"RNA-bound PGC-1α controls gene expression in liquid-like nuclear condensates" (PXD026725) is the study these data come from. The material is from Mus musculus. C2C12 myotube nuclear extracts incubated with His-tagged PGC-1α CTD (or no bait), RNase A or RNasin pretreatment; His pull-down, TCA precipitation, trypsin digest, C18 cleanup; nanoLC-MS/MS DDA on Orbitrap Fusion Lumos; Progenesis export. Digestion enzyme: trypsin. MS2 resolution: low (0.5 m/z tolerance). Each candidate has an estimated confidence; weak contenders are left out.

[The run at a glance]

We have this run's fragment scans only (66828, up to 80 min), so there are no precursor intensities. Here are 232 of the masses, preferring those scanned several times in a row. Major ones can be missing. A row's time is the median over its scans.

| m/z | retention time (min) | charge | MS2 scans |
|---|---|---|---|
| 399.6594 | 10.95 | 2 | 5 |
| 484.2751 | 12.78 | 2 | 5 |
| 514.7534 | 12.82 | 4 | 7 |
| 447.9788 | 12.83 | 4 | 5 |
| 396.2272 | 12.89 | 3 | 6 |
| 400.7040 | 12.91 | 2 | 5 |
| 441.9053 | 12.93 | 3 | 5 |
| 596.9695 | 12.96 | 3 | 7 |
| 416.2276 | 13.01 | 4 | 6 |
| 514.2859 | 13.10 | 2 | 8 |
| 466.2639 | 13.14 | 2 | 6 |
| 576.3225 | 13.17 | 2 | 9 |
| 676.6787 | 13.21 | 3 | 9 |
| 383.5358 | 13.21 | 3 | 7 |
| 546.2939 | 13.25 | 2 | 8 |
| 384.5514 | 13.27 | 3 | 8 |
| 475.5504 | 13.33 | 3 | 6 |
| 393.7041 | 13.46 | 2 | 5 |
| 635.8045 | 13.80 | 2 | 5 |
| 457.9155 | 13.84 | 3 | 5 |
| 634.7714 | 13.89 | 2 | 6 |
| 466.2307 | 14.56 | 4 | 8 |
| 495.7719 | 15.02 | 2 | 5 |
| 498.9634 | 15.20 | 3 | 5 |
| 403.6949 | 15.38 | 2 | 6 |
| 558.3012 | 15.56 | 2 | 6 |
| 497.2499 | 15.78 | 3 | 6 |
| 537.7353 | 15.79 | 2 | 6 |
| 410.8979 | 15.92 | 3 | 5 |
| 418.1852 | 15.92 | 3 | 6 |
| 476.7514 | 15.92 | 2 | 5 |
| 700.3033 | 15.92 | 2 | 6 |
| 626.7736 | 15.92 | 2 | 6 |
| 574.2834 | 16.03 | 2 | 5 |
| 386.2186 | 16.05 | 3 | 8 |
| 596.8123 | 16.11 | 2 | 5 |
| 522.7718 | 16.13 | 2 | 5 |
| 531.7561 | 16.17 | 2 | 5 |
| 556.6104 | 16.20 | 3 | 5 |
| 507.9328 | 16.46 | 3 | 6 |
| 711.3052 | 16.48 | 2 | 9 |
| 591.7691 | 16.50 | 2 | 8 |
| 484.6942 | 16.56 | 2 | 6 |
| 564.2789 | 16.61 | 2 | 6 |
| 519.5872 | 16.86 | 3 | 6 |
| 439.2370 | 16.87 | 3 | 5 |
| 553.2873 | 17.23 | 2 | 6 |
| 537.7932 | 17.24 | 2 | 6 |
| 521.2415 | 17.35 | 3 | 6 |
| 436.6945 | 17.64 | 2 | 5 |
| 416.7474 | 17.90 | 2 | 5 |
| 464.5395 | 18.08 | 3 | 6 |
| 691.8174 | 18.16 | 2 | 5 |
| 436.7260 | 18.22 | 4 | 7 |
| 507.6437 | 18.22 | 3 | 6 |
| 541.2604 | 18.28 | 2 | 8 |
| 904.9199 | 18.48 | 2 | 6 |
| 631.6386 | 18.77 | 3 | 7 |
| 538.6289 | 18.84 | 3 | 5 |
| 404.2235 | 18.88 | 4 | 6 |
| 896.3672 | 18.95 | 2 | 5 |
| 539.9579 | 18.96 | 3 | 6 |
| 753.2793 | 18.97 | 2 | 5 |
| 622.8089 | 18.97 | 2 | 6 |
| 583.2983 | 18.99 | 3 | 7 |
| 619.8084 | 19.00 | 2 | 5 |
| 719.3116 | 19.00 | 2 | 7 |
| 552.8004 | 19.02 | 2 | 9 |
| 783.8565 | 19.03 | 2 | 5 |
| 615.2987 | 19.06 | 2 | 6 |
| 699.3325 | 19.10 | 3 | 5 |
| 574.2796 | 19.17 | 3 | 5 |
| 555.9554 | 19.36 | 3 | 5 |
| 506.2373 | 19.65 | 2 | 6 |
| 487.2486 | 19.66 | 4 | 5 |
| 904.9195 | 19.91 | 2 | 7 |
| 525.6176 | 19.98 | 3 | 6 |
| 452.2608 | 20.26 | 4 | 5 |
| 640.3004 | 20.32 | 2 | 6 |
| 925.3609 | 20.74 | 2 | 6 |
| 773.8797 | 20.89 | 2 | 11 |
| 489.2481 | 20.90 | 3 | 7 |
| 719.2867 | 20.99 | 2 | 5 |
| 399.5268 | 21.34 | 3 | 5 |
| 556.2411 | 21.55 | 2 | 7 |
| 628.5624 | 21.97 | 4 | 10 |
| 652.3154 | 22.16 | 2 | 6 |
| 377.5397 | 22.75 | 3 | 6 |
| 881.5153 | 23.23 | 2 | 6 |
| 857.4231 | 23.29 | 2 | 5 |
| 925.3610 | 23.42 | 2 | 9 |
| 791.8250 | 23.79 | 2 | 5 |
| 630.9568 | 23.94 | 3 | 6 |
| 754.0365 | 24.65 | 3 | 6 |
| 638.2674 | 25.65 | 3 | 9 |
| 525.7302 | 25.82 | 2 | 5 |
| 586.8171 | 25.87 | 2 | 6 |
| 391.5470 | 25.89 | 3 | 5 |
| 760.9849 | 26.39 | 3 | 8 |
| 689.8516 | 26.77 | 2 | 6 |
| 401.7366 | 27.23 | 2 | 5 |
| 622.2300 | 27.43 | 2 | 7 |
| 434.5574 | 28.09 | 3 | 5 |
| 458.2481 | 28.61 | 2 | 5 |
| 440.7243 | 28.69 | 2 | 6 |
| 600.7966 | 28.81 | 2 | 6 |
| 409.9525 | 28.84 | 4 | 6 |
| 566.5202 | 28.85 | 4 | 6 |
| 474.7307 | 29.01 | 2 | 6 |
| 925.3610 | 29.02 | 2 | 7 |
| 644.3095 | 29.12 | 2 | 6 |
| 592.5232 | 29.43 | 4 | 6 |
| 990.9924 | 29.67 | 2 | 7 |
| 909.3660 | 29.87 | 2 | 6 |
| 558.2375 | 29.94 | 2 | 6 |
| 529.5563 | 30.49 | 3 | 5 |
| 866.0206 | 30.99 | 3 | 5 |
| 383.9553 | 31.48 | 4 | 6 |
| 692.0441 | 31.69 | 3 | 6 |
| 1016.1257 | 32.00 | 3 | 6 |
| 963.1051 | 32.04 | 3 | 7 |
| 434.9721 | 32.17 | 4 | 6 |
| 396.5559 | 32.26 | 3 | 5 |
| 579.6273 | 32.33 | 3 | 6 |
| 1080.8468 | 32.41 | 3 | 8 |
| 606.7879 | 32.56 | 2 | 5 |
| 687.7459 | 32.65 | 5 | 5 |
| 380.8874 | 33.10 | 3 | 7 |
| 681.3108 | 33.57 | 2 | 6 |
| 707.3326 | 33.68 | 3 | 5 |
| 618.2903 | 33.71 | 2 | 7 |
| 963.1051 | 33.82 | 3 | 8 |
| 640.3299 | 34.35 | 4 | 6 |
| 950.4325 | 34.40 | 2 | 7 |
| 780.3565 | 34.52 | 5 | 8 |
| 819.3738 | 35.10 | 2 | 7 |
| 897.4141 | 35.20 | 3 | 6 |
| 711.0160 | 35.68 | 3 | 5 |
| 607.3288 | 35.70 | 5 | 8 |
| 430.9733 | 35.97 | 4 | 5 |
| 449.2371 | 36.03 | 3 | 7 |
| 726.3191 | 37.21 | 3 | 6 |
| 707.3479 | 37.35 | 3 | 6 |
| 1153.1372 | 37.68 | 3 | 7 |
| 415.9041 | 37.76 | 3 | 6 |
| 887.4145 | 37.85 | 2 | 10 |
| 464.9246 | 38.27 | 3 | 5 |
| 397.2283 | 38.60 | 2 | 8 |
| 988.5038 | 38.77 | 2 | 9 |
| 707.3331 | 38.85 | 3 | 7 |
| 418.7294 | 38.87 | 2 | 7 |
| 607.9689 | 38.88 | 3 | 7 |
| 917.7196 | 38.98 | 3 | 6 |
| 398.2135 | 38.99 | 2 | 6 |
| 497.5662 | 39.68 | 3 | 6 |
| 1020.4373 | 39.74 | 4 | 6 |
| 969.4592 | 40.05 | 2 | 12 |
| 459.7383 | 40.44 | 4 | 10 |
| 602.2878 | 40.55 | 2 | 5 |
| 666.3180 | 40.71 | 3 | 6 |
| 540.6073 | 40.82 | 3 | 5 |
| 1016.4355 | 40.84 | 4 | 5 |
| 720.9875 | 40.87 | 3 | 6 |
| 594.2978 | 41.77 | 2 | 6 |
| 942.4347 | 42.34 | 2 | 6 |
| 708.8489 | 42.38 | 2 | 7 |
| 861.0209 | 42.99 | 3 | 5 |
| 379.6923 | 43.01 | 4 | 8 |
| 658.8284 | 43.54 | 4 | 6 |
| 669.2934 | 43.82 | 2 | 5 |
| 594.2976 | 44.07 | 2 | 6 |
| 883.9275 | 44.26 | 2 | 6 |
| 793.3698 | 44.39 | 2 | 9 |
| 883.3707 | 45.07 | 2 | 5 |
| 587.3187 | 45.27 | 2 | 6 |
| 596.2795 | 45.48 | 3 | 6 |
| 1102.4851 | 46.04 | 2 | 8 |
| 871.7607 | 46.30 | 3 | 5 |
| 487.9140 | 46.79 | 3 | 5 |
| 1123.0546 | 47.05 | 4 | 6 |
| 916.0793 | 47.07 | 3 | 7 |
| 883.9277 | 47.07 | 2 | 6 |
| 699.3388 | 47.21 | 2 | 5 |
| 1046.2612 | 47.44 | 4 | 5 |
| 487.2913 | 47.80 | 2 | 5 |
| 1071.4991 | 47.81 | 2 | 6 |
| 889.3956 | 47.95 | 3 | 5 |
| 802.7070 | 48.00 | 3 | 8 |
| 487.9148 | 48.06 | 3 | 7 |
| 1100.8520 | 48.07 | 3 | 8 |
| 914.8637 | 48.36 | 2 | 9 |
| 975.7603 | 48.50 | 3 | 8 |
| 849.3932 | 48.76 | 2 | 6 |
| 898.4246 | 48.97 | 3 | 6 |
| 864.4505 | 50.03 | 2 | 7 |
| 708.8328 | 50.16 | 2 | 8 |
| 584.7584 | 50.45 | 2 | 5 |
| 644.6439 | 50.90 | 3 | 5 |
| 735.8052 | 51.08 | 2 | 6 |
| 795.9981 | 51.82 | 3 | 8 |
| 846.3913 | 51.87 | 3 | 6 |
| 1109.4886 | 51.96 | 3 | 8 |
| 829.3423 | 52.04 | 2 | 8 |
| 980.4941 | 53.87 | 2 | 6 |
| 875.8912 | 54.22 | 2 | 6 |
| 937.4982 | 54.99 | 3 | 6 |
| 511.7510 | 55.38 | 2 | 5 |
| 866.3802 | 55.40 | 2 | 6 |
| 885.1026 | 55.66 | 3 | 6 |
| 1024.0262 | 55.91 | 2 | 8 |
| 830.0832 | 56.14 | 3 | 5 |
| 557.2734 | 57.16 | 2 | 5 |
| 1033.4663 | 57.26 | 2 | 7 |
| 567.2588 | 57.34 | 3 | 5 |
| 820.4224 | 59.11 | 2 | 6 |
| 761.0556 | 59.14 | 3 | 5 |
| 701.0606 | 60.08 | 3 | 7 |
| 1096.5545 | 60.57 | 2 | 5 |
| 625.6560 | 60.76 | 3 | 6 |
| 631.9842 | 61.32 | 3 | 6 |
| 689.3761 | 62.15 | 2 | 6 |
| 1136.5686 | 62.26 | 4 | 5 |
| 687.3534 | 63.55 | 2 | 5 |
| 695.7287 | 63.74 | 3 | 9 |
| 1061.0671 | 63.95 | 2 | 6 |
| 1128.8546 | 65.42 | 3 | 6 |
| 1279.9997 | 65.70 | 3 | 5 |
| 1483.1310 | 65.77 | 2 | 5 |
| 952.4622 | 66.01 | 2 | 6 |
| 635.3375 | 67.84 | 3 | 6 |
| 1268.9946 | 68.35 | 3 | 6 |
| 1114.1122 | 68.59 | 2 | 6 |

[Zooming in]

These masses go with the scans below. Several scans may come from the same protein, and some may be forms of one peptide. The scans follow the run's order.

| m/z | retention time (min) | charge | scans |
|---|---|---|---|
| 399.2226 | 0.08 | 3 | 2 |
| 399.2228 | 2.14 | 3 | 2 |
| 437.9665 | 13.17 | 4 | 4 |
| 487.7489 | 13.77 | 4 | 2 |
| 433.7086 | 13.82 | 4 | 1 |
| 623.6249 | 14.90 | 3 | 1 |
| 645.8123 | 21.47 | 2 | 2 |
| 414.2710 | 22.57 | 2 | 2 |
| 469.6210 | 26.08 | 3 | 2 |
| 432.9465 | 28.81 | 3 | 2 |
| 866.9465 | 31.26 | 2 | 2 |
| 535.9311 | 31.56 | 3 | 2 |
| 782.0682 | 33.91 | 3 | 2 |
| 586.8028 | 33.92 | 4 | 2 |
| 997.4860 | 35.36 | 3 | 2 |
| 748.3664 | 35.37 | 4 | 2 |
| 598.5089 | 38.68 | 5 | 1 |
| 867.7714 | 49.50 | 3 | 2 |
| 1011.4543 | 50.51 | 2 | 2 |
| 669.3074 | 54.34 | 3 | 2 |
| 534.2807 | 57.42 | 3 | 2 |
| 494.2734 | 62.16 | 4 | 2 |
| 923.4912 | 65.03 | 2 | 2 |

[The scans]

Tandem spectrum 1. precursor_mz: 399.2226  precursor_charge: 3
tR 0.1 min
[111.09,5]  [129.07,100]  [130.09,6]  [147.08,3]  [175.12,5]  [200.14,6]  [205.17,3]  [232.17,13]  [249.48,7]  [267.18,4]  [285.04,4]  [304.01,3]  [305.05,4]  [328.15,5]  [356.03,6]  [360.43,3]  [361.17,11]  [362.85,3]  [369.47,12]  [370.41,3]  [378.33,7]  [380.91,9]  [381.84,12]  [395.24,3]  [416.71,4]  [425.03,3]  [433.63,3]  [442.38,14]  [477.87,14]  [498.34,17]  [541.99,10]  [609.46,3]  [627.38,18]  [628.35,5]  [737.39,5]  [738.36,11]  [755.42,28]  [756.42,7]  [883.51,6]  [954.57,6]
Match: LKAKQEHEGR (confidence 99%)
From: Lupus La protein homolog (Ssb, P32067)
Annotation: {"175.12": "y1", "232.17": "y2", "361.17": "y3", "498.34": "y4", "627.38": "y5", "755.42": "y6", "378.33": "y6++", "883.51": "y7", "442.38": "y7++", "954.57": "y8", "477.87": "y8++", "541.99": "y9++", "737.39": "y6-H2O", "738.36": "y6-NH3", "369.47": "y6-H2O++", "628.35": "y5 M+1", "756.42": "y6 M+1"}

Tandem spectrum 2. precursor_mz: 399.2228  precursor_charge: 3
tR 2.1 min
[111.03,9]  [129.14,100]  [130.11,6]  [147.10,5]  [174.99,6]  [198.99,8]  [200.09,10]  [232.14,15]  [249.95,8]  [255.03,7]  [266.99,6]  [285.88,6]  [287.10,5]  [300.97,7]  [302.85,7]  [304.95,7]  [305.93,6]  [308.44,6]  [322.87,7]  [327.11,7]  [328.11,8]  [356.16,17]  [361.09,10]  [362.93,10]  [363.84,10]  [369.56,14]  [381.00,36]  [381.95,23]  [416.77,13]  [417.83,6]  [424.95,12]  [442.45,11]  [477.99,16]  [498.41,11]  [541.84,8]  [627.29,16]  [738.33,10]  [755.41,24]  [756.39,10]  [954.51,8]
The same precursor as scan 1, but 2 min later. Shared peaks include scan 1's y3, y4, y5, y6, y7++, y8, y8++ and y9++.
Match: LKAKQEHEGR (confidence 99%)
From: Lupus La protein homolog (Ssb, P32067)
Annotation: {"232.14": "y2", "361.09": "y3", "498.41": "y4", "627.29": "y5", "755.41": "y6", "442.45": "y7++", "954.51": "y8", "477.99": "y8++", "541.84": "y9++", "738.33": "y6-NH3", "756.39": "y6 M+1"}

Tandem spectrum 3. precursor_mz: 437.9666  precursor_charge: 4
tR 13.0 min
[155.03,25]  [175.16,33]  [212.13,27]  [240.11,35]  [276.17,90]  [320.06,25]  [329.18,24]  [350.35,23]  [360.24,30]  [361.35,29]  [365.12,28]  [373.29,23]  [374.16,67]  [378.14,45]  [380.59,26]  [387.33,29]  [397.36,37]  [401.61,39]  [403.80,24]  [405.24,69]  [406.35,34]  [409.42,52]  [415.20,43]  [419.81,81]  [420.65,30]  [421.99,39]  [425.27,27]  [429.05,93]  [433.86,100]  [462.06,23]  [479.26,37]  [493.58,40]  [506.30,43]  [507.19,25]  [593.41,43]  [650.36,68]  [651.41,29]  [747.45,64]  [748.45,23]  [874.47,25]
Match: QEHEGRHKPGSTETR (confidence 99%)
From: Lupus La protein homolog (Ssb, P32067)
Annotation: {"175.16": "y1", "276.17": "y2", "405.24": "y3", "506.30": "y4", "593.41": "y5", "650.36": "y6", "747.45": "y7", "374.16": "y7++", "874.47": "b7", "387.33": "y3-H2O", "240.11": "b2-H2O", "378.14": "b3-NH3", "433.86": "precursor-H2O++++", "651.41": "y6 M+1", "748.45": "y7 M+1"}

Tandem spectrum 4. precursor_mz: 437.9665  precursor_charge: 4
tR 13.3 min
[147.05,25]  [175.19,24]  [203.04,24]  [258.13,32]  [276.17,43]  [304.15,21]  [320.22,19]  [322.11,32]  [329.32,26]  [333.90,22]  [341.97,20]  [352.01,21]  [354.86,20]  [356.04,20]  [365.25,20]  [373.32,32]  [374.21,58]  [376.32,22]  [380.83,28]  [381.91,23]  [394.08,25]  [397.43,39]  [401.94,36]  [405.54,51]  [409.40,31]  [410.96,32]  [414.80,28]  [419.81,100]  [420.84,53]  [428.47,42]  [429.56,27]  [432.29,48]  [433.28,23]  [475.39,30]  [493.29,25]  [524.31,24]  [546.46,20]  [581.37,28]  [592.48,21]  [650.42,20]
The same precursor as scan 3 and at about the same time. Shared peaks include that scan's y1, y2, y6 and y7++.
Match: QEHEGRHKPGSTETR (confidence 99%)
From: Lupus La protein homolog (Ssb, P32067)
Annotation: {"175.19": "y1", "276.17": "y2", "650.42": "y6", "374.21": "y7++", "409.40": "y11+++", "258.13": "b2", "524.31": "b4", "581.37": "b5"}

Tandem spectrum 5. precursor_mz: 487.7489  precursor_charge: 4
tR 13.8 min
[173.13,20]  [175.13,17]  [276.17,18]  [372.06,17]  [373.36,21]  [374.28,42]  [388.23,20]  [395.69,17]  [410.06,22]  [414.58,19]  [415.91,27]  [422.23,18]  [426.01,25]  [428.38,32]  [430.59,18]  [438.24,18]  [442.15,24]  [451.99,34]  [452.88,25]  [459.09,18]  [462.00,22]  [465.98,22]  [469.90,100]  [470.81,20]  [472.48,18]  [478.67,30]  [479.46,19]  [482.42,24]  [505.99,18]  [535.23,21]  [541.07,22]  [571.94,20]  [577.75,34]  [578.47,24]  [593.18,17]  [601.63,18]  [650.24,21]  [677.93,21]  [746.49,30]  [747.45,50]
Compared with scan 3, the neutral mass is about 199.13 Da heavier. The peaks in common include scan 3's y1, y2, y5, y6, y7 and y7++.
Match: AKQEHEGRHKPGSTETR (confidence 99%)
From: Lupus La protein homolog (Ssb, P32067)
Annotation: {"175.13": "y1", "276.17": "y2", "593.18": "y5", "650.24": "y6", "747.45": "y7", "374.28": "y7++", "438.24": "y8++", "677.93": "y12++", "746.49": "y13++", "601.63": "b10++", "388.23": "y3-NH3"}

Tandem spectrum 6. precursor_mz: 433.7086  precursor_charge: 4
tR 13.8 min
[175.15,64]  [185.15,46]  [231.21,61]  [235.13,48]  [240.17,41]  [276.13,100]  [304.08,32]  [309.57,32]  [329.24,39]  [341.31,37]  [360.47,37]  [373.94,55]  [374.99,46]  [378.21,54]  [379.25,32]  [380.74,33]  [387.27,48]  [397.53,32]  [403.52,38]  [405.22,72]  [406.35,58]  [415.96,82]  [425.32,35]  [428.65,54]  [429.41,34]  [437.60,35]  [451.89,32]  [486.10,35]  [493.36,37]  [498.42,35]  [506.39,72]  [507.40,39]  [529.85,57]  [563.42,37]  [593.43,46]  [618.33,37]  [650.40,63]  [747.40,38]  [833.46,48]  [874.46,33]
Against scan 4, the neutral mass is about 17.03 Da lighter. The peaks in common include that scan's y1, y2 and y6.
Match: (pyro)-QEHEGRHKPGSTETR (confidence 99%)
From: Lupus La protein homolog (Ssb, P32067)
Annotation: {"175.15": "y1", "276.13": "y2", "405.22": "y3", "506.39": "y4", "593.43": "y5", "650.40": "y6", "747.40": "y7", "378.21": "b3", "493.36": "b8++"}

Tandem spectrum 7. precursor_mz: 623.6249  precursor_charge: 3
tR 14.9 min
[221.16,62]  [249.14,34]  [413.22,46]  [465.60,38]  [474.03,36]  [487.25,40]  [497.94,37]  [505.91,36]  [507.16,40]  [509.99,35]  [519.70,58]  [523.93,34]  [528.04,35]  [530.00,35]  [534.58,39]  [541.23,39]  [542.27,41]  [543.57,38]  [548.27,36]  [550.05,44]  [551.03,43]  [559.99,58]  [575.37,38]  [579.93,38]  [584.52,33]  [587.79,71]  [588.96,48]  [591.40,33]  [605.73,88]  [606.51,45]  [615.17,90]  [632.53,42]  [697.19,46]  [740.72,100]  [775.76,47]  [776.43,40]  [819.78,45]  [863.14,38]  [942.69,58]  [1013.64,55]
Match: SGSSASESYAGSEKKHEK (confidence 99%)
From: YTH domain-containing protein 1 (Ythdc1, E9Q5K9)
Annotation: {"413.22": "y3", "541.23": "y4", "942.69": "y8", "1013.64": "y9", "507.16": "y9++", "632.53": "y11++", "697.19": "y12++", "740.72": "y13++", "819.78": "y15++", "863.14": "y16++"}

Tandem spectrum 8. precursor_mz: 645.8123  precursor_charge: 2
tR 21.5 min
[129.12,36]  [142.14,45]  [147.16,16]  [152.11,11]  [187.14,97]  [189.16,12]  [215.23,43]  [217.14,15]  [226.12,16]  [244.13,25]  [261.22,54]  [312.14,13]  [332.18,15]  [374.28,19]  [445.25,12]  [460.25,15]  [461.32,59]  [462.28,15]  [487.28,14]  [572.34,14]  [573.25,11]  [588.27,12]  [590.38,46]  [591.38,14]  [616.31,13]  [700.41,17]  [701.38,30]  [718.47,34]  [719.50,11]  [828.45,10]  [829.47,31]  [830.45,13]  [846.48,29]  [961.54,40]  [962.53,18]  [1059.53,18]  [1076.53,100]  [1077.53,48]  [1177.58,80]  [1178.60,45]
Match: ITDDQQESLNK (confidence 99%)
From: Lupus La protein homolog (Ssb, P32067)
Annotation: {"147.16": "y1", "261.22": "y2", "374.28": "y3", "461.32": "y4", "590.38": "y5", "718.47": "y6", "846.48": "y7", "961.54": "y8", "1076.53": "y9", "1177.58": "y10", "215.23": "b2", "445.25": "b4", "701.38": "b6", "830.45": "b7", "129.12": "y1-H2O", "244.13": "y2-NH3", "572.34": "y5-H2O", "700.41": "y6-H2O", "828.45": "y7-H2O", "829.47": "y7-NH3", "1059.53": "y9-NH3", "312.14": "b3-H2O", "187.14": "a2", "462.28": "y4 M+1", "591.38": "y5 M+1", "719.50": "y6 M+1", "962.53": "y8 M+1", "1077.53": "y9 M+1", "1178.60": "y10 M+1"}

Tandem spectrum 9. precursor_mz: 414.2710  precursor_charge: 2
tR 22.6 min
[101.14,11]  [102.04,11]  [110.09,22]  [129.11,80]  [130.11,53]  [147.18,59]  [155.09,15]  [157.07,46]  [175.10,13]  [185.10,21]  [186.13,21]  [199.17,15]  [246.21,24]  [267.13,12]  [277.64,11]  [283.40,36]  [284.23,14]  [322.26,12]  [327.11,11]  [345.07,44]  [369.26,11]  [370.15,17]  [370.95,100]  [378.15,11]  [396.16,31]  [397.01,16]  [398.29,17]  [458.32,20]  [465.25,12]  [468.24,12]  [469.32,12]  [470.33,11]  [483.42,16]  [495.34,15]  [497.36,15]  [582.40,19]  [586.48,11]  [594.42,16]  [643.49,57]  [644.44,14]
Match: SPGKLVVK (confidence 99%)
From: Methyl-CpG-binding protein 2 (Mecp2, Q9Z2D6)
Annotation: {"147.18": "y1", "246.21": "y2", "458.32": "y4", "586.48": "y5", "643.49": "y6", "322.26": "y6++", "370.95": "y7++", "185.10": "b2", "370.15": "b4", "483.42": "b5", "582.40": "b6", "129.11": "y1-H2O", "465.25": "b5-H2O", "157.07": "a2", "644.44": "y6 M+1"}

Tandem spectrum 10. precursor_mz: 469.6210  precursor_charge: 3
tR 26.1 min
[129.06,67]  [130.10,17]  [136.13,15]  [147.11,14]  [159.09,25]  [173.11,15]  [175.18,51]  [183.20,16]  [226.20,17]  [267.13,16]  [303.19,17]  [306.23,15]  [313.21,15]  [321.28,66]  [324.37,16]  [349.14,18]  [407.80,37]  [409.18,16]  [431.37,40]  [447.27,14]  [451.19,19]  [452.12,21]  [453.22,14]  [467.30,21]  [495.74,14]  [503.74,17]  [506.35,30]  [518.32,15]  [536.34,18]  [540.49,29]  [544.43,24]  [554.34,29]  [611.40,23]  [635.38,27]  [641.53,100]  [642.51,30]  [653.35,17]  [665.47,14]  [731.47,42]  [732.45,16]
Match: SVHETVLPIKKR (confidence 99%)
From: Methyl-CpG-binding protein 2 (Mecp2, Q9Z2D6)
Annotation: {"175.18": "y1", "303.19": "y2", "431.37": "y3", "544.43": "y4", "641.53": "y5", "321.28": "y5++", "407.80": "y10+++", "554.34": "b5", "653.35": "b6", "306.23": "b3-H2O", "536.34": "b5-H2O", "635.38": "b6-H2O", "159.09": "a2", "642.51": "y5 M+1"}

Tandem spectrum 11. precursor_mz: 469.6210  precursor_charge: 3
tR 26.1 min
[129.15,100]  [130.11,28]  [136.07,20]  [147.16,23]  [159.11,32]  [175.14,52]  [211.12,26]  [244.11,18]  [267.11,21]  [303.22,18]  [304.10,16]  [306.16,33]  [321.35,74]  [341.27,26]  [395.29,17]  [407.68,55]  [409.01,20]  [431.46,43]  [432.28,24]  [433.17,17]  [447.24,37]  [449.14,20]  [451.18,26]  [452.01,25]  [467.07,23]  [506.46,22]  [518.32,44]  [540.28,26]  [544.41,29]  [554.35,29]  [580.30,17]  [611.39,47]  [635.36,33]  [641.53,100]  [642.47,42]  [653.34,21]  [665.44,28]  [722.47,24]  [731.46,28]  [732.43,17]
The same precursor as scan 10 and at about the same time. Recurring here: that scan's b6, y1, y2, y3, y4, y5, y5++ and y10+++.
Match: SVHETVLPIKKR (confidence 99%)
From: Methyl-CpG-binding protein 2 (Mecp2, Q9Z2D6)
Annotation: {"175.14": "y1", "303.22": "y2", "431.46": "y3", "544.41": "y4", "641.53": "y5", "321.35": "y5++", "407.68": "y10+++", "554.35": "b5", "653.34": "b6", "159.11": "a2", "642.47": "y5 M+1"}

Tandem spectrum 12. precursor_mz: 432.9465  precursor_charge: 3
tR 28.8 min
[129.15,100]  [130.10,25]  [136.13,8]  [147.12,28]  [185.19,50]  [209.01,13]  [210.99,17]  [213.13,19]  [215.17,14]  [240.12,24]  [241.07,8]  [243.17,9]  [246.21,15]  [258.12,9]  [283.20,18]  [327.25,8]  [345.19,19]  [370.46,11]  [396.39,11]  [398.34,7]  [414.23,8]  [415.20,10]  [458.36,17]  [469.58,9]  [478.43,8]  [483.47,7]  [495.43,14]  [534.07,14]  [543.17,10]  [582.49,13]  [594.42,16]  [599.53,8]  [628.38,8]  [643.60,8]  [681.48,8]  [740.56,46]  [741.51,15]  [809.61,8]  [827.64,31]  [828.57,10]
Against scan 9, the neutral mass is about 469.29 Da heavier. Shared peaks include scan 9's y1, y2, y4 and y6.
Match: VLEKSPGKLVVK (confidence 99%)
From: Methyl-CpG-binding protein 2 (Mecp2, Q9Z2D6)
Annotation: {"147.12": "y1", "246.21": "y2", "345.19": "y3", "458.36": "y4", "643.60": "y6", "740.56": "y7", "827.64": "y8", "414.23": "y8++", "478.43": "y9++", "543.17": "y10++", "599.53": "y11++", "213.13": "b2", "129.15": "y1-H2O", "327.25": "y3-H2O", "185.19": "a2", "741.51": "y7 M+1", "828.57": "y8 M+1"}

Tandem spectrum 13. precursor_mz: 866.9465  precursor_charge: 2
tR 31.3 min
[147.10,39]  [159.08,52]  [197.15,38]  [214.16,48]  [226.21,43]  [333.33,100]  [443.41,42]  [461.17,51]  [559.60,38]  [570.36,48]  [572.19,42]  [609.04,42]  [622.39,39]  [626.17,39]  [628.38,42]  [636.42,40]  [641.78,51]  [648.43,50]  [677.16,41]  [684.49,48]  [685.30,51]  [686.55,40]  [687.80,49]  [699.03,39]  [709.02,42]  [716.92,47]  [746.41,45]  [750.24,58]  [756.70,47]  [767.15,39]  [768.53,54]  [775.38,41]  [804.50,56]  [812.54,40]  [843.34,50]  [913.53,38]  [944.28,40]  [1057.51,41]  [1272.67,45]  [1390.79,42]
Match: KITDDQQESLNKWK (confidence 90%)
From: Lupus La protein homolog (Ssb, P32067)
Annotation: {"147.10": "y1", "333.33": "y2", "461.17": "y3", "775.38": "y6", "1390.79": "y11", "746.41": "y12++", "1272.67": "b11", "443.41": "y3-H2O", "684.49": "b6-NH3", "214.16": "a2", "159.08": "W immonium"}

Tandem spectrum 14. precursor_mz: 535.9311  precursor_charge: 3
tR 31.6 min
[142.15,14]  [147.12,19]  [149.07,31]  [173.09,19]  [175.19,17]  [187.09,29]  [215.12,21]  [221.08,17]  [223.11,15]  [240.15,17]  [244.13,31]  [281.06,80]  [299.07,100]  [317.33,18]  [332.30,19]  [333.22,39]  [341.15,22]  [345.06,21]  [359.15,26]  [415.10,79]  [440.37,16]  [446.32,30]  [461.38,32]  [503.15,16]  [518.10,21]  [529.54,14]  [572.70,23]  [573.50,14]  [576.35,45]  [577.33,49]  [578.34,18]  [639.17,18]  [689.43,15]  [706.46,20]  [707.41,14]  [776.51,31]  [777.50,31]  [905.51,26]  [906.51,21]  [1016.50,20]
Relative to scan 13, the neutral mass is about 127.11 Da lighter. The peaks in common include scan 13's y1, y2 and y3.
Match: ITDDQQESLN(deam)KWK (confidence 98%)
From: Lupus La protein homolog (Ssb, P32067)
Annotation: {"147.12": "y1", "333.22": "y2", "461.38": "y3", "576.35": "y4", "689.43": "y5", "776.51": "y6", "905.51": "y7", "639.17": "y10++", "215.12": "b2", "223.11": "b4++", "1016.50": "y8-NH3", "187.09": "a2"}

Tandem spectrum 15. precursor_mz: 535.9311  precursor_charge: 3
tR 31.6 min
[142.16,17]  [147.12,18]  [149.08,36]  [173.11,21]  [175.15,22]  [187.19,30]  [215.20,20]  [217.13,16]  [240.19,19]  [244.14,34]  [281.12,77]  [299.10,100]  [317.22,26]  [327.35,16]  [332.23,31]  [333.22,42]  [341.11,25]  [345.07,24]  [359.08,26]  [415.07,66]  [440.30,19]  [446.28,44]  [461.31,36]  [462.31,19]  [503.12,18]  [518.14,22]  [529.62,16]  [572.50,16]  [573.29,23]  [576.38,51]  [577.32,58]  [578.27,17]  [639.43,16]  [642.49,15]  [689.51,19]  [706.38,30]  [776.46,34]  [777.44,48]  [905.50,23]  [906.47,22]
The same precursor as scan 14 and at about the same time. Shared peaks include that scan's b2, y1, y2, y3, y4, y5, y6 and y7.
Match: ITDDQQESLN(deam)KWK (confidence 85%); other (confidence 15%)
From: Lupus La protein homolog (Ssb, P32067)
Annotation: {"147.12": "y1", "333.22": "y2", "461.31": "y3", "576.38": "y4", "689.51": "y5", "776.46": "y6", "905.50": "y7", "215.20": "b2", "572.50": "y9-H2O++", "187.19": "a2", "573.29": "b5 or b10++"}

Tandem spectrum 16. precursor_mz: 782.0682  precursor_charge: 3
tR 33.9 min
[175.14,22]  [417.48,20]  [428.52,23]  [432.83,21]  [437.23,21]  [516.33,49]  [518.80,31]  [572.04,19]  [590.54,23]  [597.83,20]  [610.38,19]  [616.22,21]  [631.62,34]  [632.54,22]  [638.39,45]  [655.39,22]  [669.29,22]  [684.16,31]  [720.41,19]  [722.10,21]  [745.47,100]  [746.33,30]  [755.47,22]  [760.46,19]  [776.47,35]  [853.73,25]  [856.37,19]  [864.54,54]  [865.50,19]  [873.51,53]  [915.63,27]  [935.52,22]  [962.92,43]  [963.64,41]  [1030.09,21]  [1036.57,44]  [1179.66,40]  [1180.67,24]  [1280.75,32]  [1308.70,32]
Match: SPSRPLPEVTDEYKNDVKNR (confidence 99%)
From: Lupus La protein homolog (Ssb, P32067)
Annotation: {"175.14": "y1", "417.48": "y3", "516.33": "y4", "745.47": "y6", "873.51": "y7", "437.23": "y7++", "1036.57": "y8", "518.80": "y8++", "1280.75": "y10", "853.73": "y14++", "638.39": "b6", "864.54": "b8", "432.83": "b8++", "963.64": "b9", "1179.66": "b11", "590.54": "b11++", "1308.70": "b12", "572.04": "b15+++", "935.52": "a9", "610.38": "a6 or b16+++", "776.47": "precursor-H2O+++", "746.33": "y6 M+1", "865.50": "b8 M+1", "1180.67": "b11 M+1"}

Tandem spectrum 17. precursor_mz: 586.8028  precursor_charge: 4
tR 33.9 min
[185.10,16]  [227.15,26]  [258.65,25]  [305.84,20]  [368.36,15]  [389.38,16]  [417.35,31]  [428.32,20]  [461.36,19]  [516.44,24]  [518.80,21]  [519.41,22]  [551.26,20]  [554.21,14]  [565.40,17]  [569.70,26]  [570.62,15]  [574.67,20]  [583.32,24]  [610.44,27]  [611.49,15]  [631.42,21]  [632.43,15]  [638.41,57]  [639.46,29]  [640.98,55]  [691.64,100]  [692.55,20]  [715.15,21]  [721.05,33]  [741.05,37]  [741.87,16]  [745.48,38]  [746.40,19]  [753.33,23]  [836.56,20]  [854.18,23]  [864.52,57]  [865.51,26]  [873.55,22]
Same neutral mass as scan 16, in a different charge state and at about the same time. Shared peaks include scan 16's b6, b8, y3, y4, y6, y7, y8++ and y14++.
Match: SPSRPLPEVTDEYKNDVKNR (confidence 99%)
From: Lupus La protein homolog (Ssb, P32067)
Annotation: {"417.35": "y3", "516.44": "y4", "631.42": "y5", "745.48": "y6", "873.55": "y7", "518.80": "y8++", "583.32": "y9++", "640.98": "y10++", "691.64": "y11++", "741.05": "y12++", "854.18": "y14++", "721.05": "y18+++", "753.33": "y19+++", "185.10": "b2", "428.32": "b4", "638.41": "b6", "368.36": "b7++", "864.52": "b8", "836.56": "a8", "610.44": "a6 or b16+++", "639.46": "b6 M+1", "746.40": "y6 M+1", "865.51": "b8 M+1"}

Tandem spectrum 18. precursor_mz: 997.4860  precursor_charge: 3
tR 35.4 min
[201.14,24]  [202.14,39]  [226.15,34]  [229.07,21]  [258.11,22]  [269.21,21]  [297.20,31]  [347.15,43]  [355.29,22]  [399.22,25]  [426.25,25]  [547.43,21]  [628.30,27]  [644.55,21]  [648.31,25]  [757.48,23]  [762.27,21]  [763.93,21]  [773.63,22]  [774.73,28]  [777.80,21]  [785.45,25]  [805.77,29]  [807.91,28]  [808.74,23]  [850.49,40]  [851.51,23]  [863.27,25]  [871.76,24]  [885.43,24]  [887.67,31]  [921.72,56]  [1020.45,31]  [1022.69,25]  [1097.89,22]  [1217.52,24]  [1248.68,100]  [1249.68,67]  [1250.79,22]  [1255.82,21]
Match: GGSLESDGC(cam)PKEPAKTQPMVATTTTVAEK (confidence 90%)
From: Methyl-CpG-binding protein 2 (Mecp2, Q9Z2D6)
Annotation: {"347.15": "y3", "547.43": "y5", "648.31": "y6", "850.49": "y8", "921.72": "y9", "1020.45": "y10", "1248.68": "y12", "887.67": "y17++", "202.14": "b3", "863.27": "b9", "1217.52": "b12", "757.48": "b15++", "807.91": "b16++", "871.76": "b17++", "258.11": "y2-H2O", "297.20": "b4-H2O", "628.30": "b7-H2O", "851.51": "y8 M+1", "1249.68": "y12 M+1"}

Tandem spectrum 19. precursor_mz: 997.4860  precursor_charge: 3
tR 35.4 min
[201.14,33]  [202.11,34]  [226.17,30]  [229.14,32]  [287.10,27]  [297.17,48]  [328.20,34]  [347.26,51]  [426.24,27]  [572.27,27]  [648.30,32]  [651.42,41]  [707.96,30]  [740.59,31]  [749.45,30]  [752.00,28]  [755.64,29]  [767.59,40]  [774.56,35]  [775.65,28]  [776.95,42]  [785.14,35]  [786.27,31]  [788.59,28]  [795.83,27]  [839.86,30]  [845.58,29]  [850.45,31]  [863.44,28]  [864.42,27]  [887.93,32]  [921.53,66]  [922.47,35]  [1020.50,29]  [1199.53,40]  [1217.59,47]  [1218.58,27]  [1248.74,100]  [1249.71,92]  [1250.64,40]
The same precursor as scan 18 and at about the same time. Recurring here: that scan's b12, y3, y6, y8, y9, y10, y12 and y17++.
Match: GGSLESDGC(cam)PKEPAKTQPMVATTTTVAEK (confidence 90%)
From: Methyl-CpG-binding protein 2 (Mecp2, Q9Z2D6)
Annotation: {"347.26": "y3", "648.30": "y6", "749.45": "y7", "850.45": "y8", "921.53": "y9", "1020.50": "y10", "1248.74": "y12", "887.93": "y17++", "202.11": "b3", "1217.59": "b12", "297.17": "b4-H2O", "426.24": "b5-H2O", "1199.53": "b12-H2O", "922.47": "y9 M+1", "1218.58": "b12 M+1", "1249.71": "y12 M+1"}

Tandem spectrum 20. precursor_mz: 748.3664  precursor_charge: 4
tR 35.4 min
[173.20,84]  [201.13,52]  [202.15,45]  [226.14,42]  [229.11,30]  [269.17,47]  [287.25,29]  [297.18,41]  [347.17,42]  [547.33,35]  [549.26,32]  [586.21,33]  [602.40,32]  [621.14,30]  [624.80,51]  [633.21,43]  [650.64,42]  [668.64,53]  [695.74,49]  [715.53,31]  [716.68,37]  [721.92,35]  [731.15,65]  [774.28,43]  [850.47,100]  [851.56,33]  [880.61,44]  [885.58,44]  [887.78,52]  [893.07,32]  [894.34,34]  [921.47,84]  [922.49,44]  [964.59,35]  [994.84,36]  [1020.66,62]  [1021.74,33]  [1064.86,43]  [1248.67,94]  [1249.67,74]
The same neutral mass as scan 18, in a different charge state and at about the same time. The peaks in common include that scan's y3, y5, y8, y9, y10, y12 and y17++.
Match: GGSLESDGC(cam)PKEPAKTQPMVATTTTVAEK (confidence 90%)
From: Methyl-CpG-binding protein 2 (Mecp2, Q9Z2D6)
Annotation: {"347.17": "y3", "547.33": "y5", "850.47": "y8", "921.47": "y9", "1020.66": "y10", "1248.67": "y12", "624.80": "y12++", "887.78": "y17++", "1064.86": "y20++", "893.07": "y25+++", "297.18": "b4-H2O", "287.25": "a4", "851.56": "y8 M+1", "922.49": "y9 M+1", "1021.74": "y10 M+1", "1249.67": "y12 M+1"}

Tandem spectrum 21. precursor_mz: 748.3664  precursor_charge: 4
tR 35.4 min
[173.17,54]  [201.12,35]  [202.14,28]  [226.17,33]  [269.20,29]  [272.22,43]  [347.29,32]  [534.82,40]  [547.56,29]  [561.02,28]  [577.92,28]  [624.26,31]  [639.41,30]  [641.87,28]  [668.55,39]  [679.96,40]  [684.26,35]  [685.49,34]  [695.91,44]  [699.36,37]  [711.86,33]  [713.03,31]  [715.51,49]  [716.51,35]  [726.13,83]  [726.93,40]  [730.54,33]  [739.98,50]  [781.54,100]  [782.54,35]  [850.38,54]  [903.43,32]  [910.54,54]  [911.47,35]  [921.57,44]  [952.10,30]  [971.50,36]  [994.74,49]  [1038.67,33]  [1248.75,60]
Same precursor as scan 20 and at about the same time. Recurring here: scan 20's y3, y5, y8, y9 and y12.
Match: GGSLESDGC(cam)PKEPAKTQPMVATTTTVAEK (confidence 90%)
From: Methyl-CpG-binding protein 2 (Mecp2, Q9Z2D6)
Annotation: {"347.29": "y3", "547.56": "y5", "850.38": "y8", "921.57": "y9", "1248.75": "y12", "952.10": "y18++"}

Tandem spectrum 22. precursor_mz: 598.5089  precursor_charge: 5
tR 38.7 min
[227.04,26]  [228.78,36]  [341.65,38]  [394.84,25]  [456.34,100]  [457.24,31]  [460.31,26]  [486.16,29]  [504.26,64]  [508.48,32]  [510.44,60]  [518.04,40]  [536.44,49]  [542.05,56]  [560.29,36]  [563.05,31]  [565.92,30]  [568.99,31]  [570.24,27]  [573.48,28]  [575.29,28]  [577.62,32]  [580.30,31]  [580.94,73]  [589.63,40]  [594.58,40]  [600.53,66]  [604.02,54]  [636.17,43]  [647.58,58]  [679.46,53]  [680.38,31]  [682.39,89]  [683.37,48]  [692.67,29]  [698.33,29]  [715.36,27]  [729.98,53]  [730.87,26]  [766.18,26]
Match: MPFQASPGGKGEGGGATTSAQVM(ox)VIKRPGR (confidence 90%)
From: Methyl-CpG-binding protein 2 (Mecp2, Q9Z2D6)
Annotation: {"504.26": "b4", "575.29": "b5", "715.36": "b16++", "766.18": "b17++", "486.16": "b4-H2O"}

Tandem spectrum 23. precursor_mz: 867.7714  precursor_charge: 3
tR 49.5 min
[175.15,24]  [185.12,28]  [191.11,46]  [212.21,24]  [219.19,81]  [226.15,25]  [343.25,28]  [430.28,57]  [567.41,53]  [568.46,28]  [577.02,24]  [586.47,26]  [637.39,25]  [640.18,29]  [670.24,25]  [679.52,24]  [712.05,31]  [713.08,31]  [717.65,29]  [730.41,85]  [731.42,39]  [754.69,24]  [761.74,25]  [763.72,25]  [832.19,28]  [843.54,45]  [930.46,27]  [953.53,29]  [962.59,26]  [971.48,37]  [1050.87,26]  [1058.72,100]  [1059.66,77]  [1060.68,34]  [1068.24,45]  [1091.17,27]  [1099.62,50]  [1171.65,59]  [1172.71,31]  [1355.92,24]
Match: FAANPNQNKNM(ox)ALLSQLYHSPAR (confidence 99%)
From: ELAV-like protein 1 (Elavl1, P70372)
Annotation: {"175.15": "y1", "343.25": "y3", "430.28": "y4", "567.41": "y5", "730.41": "y6", "843.54": "y7", "971.48": "y8", "1058.72": "y9", "1171.65": "y10", "586.47": "y10++", "1355.92": "y12", "930.46": "y16++", "1050.87": "y18++", "219.19": "b2", "953.53": "y8-H2O", "763.72": "b14-H2O++", "191.11": "a2", "1099.62": "b10 or y19++", "731.42": "y6 M+1", "1059.66": "y9 M+1", "1172.71": "y10 M+1"}

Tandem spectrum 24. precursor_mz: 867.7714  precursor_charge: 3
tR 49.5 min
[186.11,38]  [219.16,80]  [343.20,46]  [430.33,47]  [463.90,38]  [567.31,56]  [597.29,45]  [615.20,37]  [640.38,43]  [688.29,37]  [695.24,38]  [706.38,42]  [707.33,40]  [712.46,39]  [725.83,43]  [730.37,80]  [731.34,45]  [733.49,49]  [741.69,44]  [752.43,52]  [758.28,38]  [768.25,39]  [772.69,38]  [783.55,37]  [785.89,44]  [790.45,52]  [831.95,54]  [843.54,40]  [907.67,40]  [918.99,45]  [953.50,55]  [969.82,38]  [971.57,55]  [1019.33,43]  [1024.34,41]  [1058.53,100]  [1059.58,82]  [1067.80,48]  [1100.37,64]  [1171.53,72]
Same precursor as scan 23 and at about the same time. Shared peaks include that scan's y3, y4, y5, y6, y7, y8, y9 and y10.
Match: FAANPNQNKNM(ox)ALLSQLYHSPAR (confidence 90%)
From: ELAV-like protein 1 (Elavl1, P70372)
Annotation: {"343.20": "y3", "430.33": "y4", "567.31": "y5", "730.37": "y6", "843.54": "y7", "971.57": "y8", "1058.53": "y9", "1171.53": "y10", "733.49": "y19+++", "219.16": "b2", "615.20": "b6", "772.69": "b14++", "597.29": "b6-H2O", "731.34": "y6 M+1", "1059.58": "y9 M+1"}

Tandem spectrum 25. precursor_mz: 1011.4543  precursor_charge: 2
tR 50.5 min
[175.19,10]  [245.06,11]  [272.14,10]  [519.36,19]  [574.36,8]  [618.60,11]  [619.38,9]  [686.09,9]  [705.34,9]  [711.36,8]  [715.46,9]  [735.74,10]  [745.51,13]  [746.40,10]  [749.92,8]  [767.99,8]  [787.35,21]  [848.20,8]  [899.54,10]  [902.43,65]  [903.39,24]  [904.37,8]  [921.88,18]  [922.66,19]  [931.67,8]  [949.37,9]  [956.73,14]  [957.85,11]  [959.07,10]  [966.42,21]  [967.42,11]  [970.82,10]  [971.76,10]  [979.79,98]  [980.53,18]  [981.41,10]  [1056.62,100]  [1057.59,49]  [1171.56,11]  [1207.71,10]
Match: DRGPM(ox)YDDPTLPEGWTR (confidence 90%)
From: Methyl-CpG-binding protein 2 (Mecp2, Q9Z2D6)
Annotation: {"175.19": "y1", "519.36": "y4", "745.51": "y6", "1056.62": "y9", "1171.56": "y10", "272.14": "b2", "966.42": "b8", "949.37": "b8-NH3", "967.42": "b8 M+1", "1057.59": "y9 M+1"}

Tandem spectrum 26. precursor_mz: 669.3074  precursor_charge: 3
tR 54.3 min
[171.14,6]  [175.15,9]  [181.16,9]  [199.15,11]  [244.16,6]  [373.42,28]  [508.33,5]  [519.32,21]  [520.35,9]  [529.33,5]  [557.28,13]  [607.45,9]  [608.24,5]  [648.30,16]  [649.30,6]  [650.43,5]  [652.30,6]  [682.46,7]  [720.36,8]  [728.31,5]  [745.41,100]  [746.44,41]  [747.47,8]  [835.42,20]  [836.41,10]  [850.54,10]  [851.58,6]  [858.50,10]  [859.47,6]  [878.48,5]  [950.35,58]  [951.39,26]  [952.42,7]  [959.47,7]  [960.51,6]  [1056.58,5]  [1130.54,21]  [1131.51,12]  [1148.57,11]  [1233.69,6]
Compared with scan 25, this peptide measures about 15.99 Da lighter. The peaks in common include scan 25's y1, y4, y6 and y9. Moved by the same mass: scan 25's b8 to 950.35.
Match: DRGPMYDDPTLPEGWTR (confidence 99%)
From: Methyl-CpG-binding protein 2 (Mecp2, Q9Z2D6)
Annotation: {"175.15": "y1", "519.32": "y4", "648.30": "y5", "745.41": "y6", "373.42": "y6++", "858.50": "y7", "959.47": "y8", "1056.58": "y9", "557.28": "b5", "720.36": "b6", "835.42": "b7", "950.35": "b8", "1148.57": "b10", "728.31": "y6-NH3", "1130.54": "b10-H2O", "244.16": "a2", "520.35": "y4 M+1", "649.30": "y5 M+1", "746.44": "y6 M+1", "836.41": "b7 M+1", "859.47": "y7 M+1", "951.39": "b8 M+1", "960.51": "y8 M+1", "1131.51": "b10-H2O M+1"}

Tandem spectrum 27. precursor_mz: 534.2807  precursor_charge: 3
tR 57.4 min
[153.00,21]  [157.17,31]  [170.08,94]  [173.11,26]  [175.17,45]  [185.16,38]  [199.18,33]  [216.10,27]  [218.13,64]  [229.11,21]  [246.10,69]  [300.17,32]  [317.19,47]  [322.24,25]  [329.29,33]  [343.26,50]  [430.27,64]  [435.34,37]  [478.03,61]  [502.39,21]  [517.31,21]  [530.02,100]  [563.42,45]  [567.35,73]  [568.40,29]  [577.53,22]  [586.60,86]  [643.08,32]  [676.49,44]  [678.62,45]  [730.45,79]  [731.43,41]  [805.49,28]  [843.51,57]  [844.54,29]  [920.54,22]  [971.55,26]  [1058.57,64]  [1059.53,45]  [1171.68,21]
Against scan 23, this peptide measures about 1000.47 Da lighter. The peaks in common include that scan's y1, y3, y5, y6, y7, y8 and y9.
Match: NMALLSQLYHSPAR (confidence 99%)
From: ELAV-like protein 1 (Elavl1, P70372)
Annotation: {"175.17": "y1", "343.26": "y3", "567.35": "y5", "730.45": "y6", "843.51": "y7", "971.55": "y8", "1058.57": "y9", "530.02": "y9++", "643.08": "y11++", "317.19": "b3", "157.17": "y1-H2O", "300.17": "b3-NH3", "218.13": "a2", "216.10": "y4++ or b4++", "229.11": "b2-NH3 or y2-NH3", "246.10": "b2 or y2", "430.27": "y4 or b4", "577.53": "b10-H2O++ or y10-H2O++", "586.60": "y10++ or b10++", "678.62": "y12++ or b12++", "1171.68": "y10 or b10", "568.40": "y5 M+1", "731.43": "y6 M+1", "844.54": "y7 M+1", "1059.53": "y9 M+1"}

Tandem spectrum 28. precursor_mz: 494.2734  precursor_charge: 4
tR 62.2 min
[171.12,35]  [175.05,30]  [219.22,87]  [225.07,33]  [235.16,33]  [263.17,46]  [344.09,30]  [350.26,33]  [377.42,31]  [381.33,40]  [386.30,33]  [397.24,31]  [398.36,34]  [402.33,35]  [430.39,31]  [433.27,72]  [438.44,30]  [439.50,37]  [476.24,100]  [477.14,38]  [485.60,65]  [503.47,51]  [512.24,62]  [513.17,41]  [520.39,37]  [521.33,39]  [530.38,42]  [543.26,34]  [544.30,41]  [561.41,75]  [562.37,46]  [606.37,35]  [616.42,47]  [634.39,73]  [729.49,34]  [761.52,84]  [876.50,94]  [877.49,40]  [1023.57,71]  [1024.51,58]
Match: TFKGSIFAVFDSIQSAKK (confidence 99%)
From: Lupus La protein homolog (Ssb, P32067)
Annotation: {"433.27": "y4", "561.41": "y5", "761.52": "y7", "876.50": "y8", "1023.57": "y9", "512.24": "y9++", "485.60": "y13+++", "521.33": "b5", "634.39": "b6", "476.24": "b9++", "616.42": "b6-H2O", "877.49": "y8 M+1", "1024.51": "y9 M+1"}

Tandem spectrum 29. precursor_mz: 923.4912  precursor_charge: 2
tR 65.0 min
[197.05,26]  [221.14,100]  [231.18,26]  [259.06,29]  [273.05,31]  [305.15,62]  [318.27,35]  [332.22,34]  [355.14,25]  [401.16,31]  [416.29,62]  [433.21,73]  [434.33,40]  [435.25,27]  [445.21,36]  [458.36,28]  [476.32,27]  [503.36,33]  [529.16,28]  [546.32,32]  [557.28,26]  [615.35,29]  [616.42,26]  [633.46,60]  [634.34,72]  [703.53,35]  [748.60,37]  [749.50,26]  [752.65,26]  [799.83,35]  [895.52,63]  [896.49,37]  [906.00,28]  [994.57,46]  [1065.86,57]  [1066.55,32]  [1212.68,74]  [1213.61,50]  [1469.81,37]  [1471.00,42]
Compared with scan 28, the neutral mass is about 128.10 Da lighter. Shared peaks include that scan's b6 and b9++. Shifted by that mass: that scan's y4 to 305.15 (y3 here), y5 to 433.21 (y4 here), y7 to 633.46 (y6 here), y8 to 748.60 (y7 here), y9 to 895.52 (y8 here).
Match: TFKGSIFAVFDSIQSAK (confidence 99%)
From: Lupus La protein homolog (Ssb, P32067)
Annotation: {"305.15": "y3", "433.21": "y4", "546.32": "y5", "633.46": "y6", "748.60": "y7", "895.52": "y8", "994.57": "y9", "1065.86": "y10", "1212.68": "y11", "1469.81": "y14", "799.83": "y15++", "634.34": "b6", "476.32": "b9++", "529.16": "y5-NH3", "615.35": "y6-H2O", "231.18": "b2-H2O", "416.29": "b4-H2O", "503.36": "b5-H2O", "221.14": "a2", "896.49": "y8 M+1", "1471.00": "y14 M+1"}

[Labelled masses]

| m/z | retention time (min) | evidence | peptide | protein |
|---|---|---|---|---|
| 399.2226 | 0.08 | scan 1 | LKAKQEHEGR | Ssb |
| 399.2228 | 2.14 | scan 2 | LKAKQEHEGR | Ssb |
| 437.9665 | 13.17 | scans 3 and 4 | QEHEGRHKPGSTETR | Ssb |
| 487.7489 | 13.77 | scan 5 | AKQEHEGRHKPGSTETR | Ssb |
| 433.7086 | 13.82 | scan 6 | (pyro)-QEHEGRHKPGSTETR | Ssb |
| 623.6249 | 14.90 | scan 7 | SGSSASESYAGSEKKHEK | Ythdc1 |
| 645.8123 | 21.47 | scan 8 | ITDDQQESLNK | Ssb |
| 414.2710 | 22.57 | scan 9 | SPGKLVVK | Mecp2 |
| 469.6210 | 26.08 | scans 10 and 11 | SVHETVLPIKKR | Mecp2 |
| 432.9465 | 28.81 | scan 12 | VLEKSPGKLVVK | Mecp2 |
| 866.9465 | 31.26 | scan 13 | KITDDQQESLNKWK | Ssb |
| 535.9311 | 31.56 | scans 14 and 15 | ITDDQQESLN(deam)KWK | Ssb |
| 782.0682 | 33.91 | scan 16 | SPSRPLPEVTDEYKNDVKNR | Ssb |
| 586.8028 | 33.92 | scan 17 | SPSRPLPEVTDEYKNDVKNR | Ssb |
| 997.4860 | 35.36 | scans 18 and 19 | GGSLESDGC(cam)PKEPAKTQPMVATTTTVAEK | Mecp2 |
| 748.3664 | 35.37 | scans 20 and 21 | GGSLESDGC(cam)PKEPAKTQPMVATTTTVAEK | Mecp2 |
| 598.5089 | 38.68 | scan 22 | MPFQASPGGKGEGGGATTSAQVM(ox)VIKRPGR | Mecp2 |
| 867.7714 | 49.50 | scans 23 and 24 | FAANPNQNKNM(ox)ALLSQLYHSPAR | Elavl1 |
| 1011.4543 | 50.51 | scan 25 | DRGPM(ox)YDDPTLPEGWTR | Mecp2 |
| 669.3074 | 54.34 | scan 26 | DRGPMYDDPTLPEGWTR | Mecp2 |
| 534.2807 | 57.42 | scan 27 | NMALLSQLYHSPAR | Elavl1 |
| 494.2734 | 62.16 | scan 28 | TFKGSIFAVFDSIQSAKK | Ssb |
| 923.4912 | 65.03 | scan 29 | TFKGSIFAVFDSIQSAK | Ssb |

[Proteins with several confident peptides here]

- Scans 1, 2, 3, 4, 5, 6, 8, 13, 14, 15, 16, 17, 28 and 29: 9 peptides of Lupus La protein homolog (Ssb, P32067). These scans cover residues 92-111, 149-166, 205-223 and 316-329 of its 415 residues.
- Scans 9, 10, 11, 12, 18, 19, 20, 21, 22, 25 and 26: 6 peptides of Methyl-CpG-binding protein 2 (Mecp2, Q9Z2D6). These scans cover residues 90-106, 212-253, 295-306 and 419-447 of its 484 residues.
- Scans 23, 24 and 27: 2 peptides of ELAV-like protein 1 (Elavl1, P70372). These scans cover residues 183-205 of its 326 residues.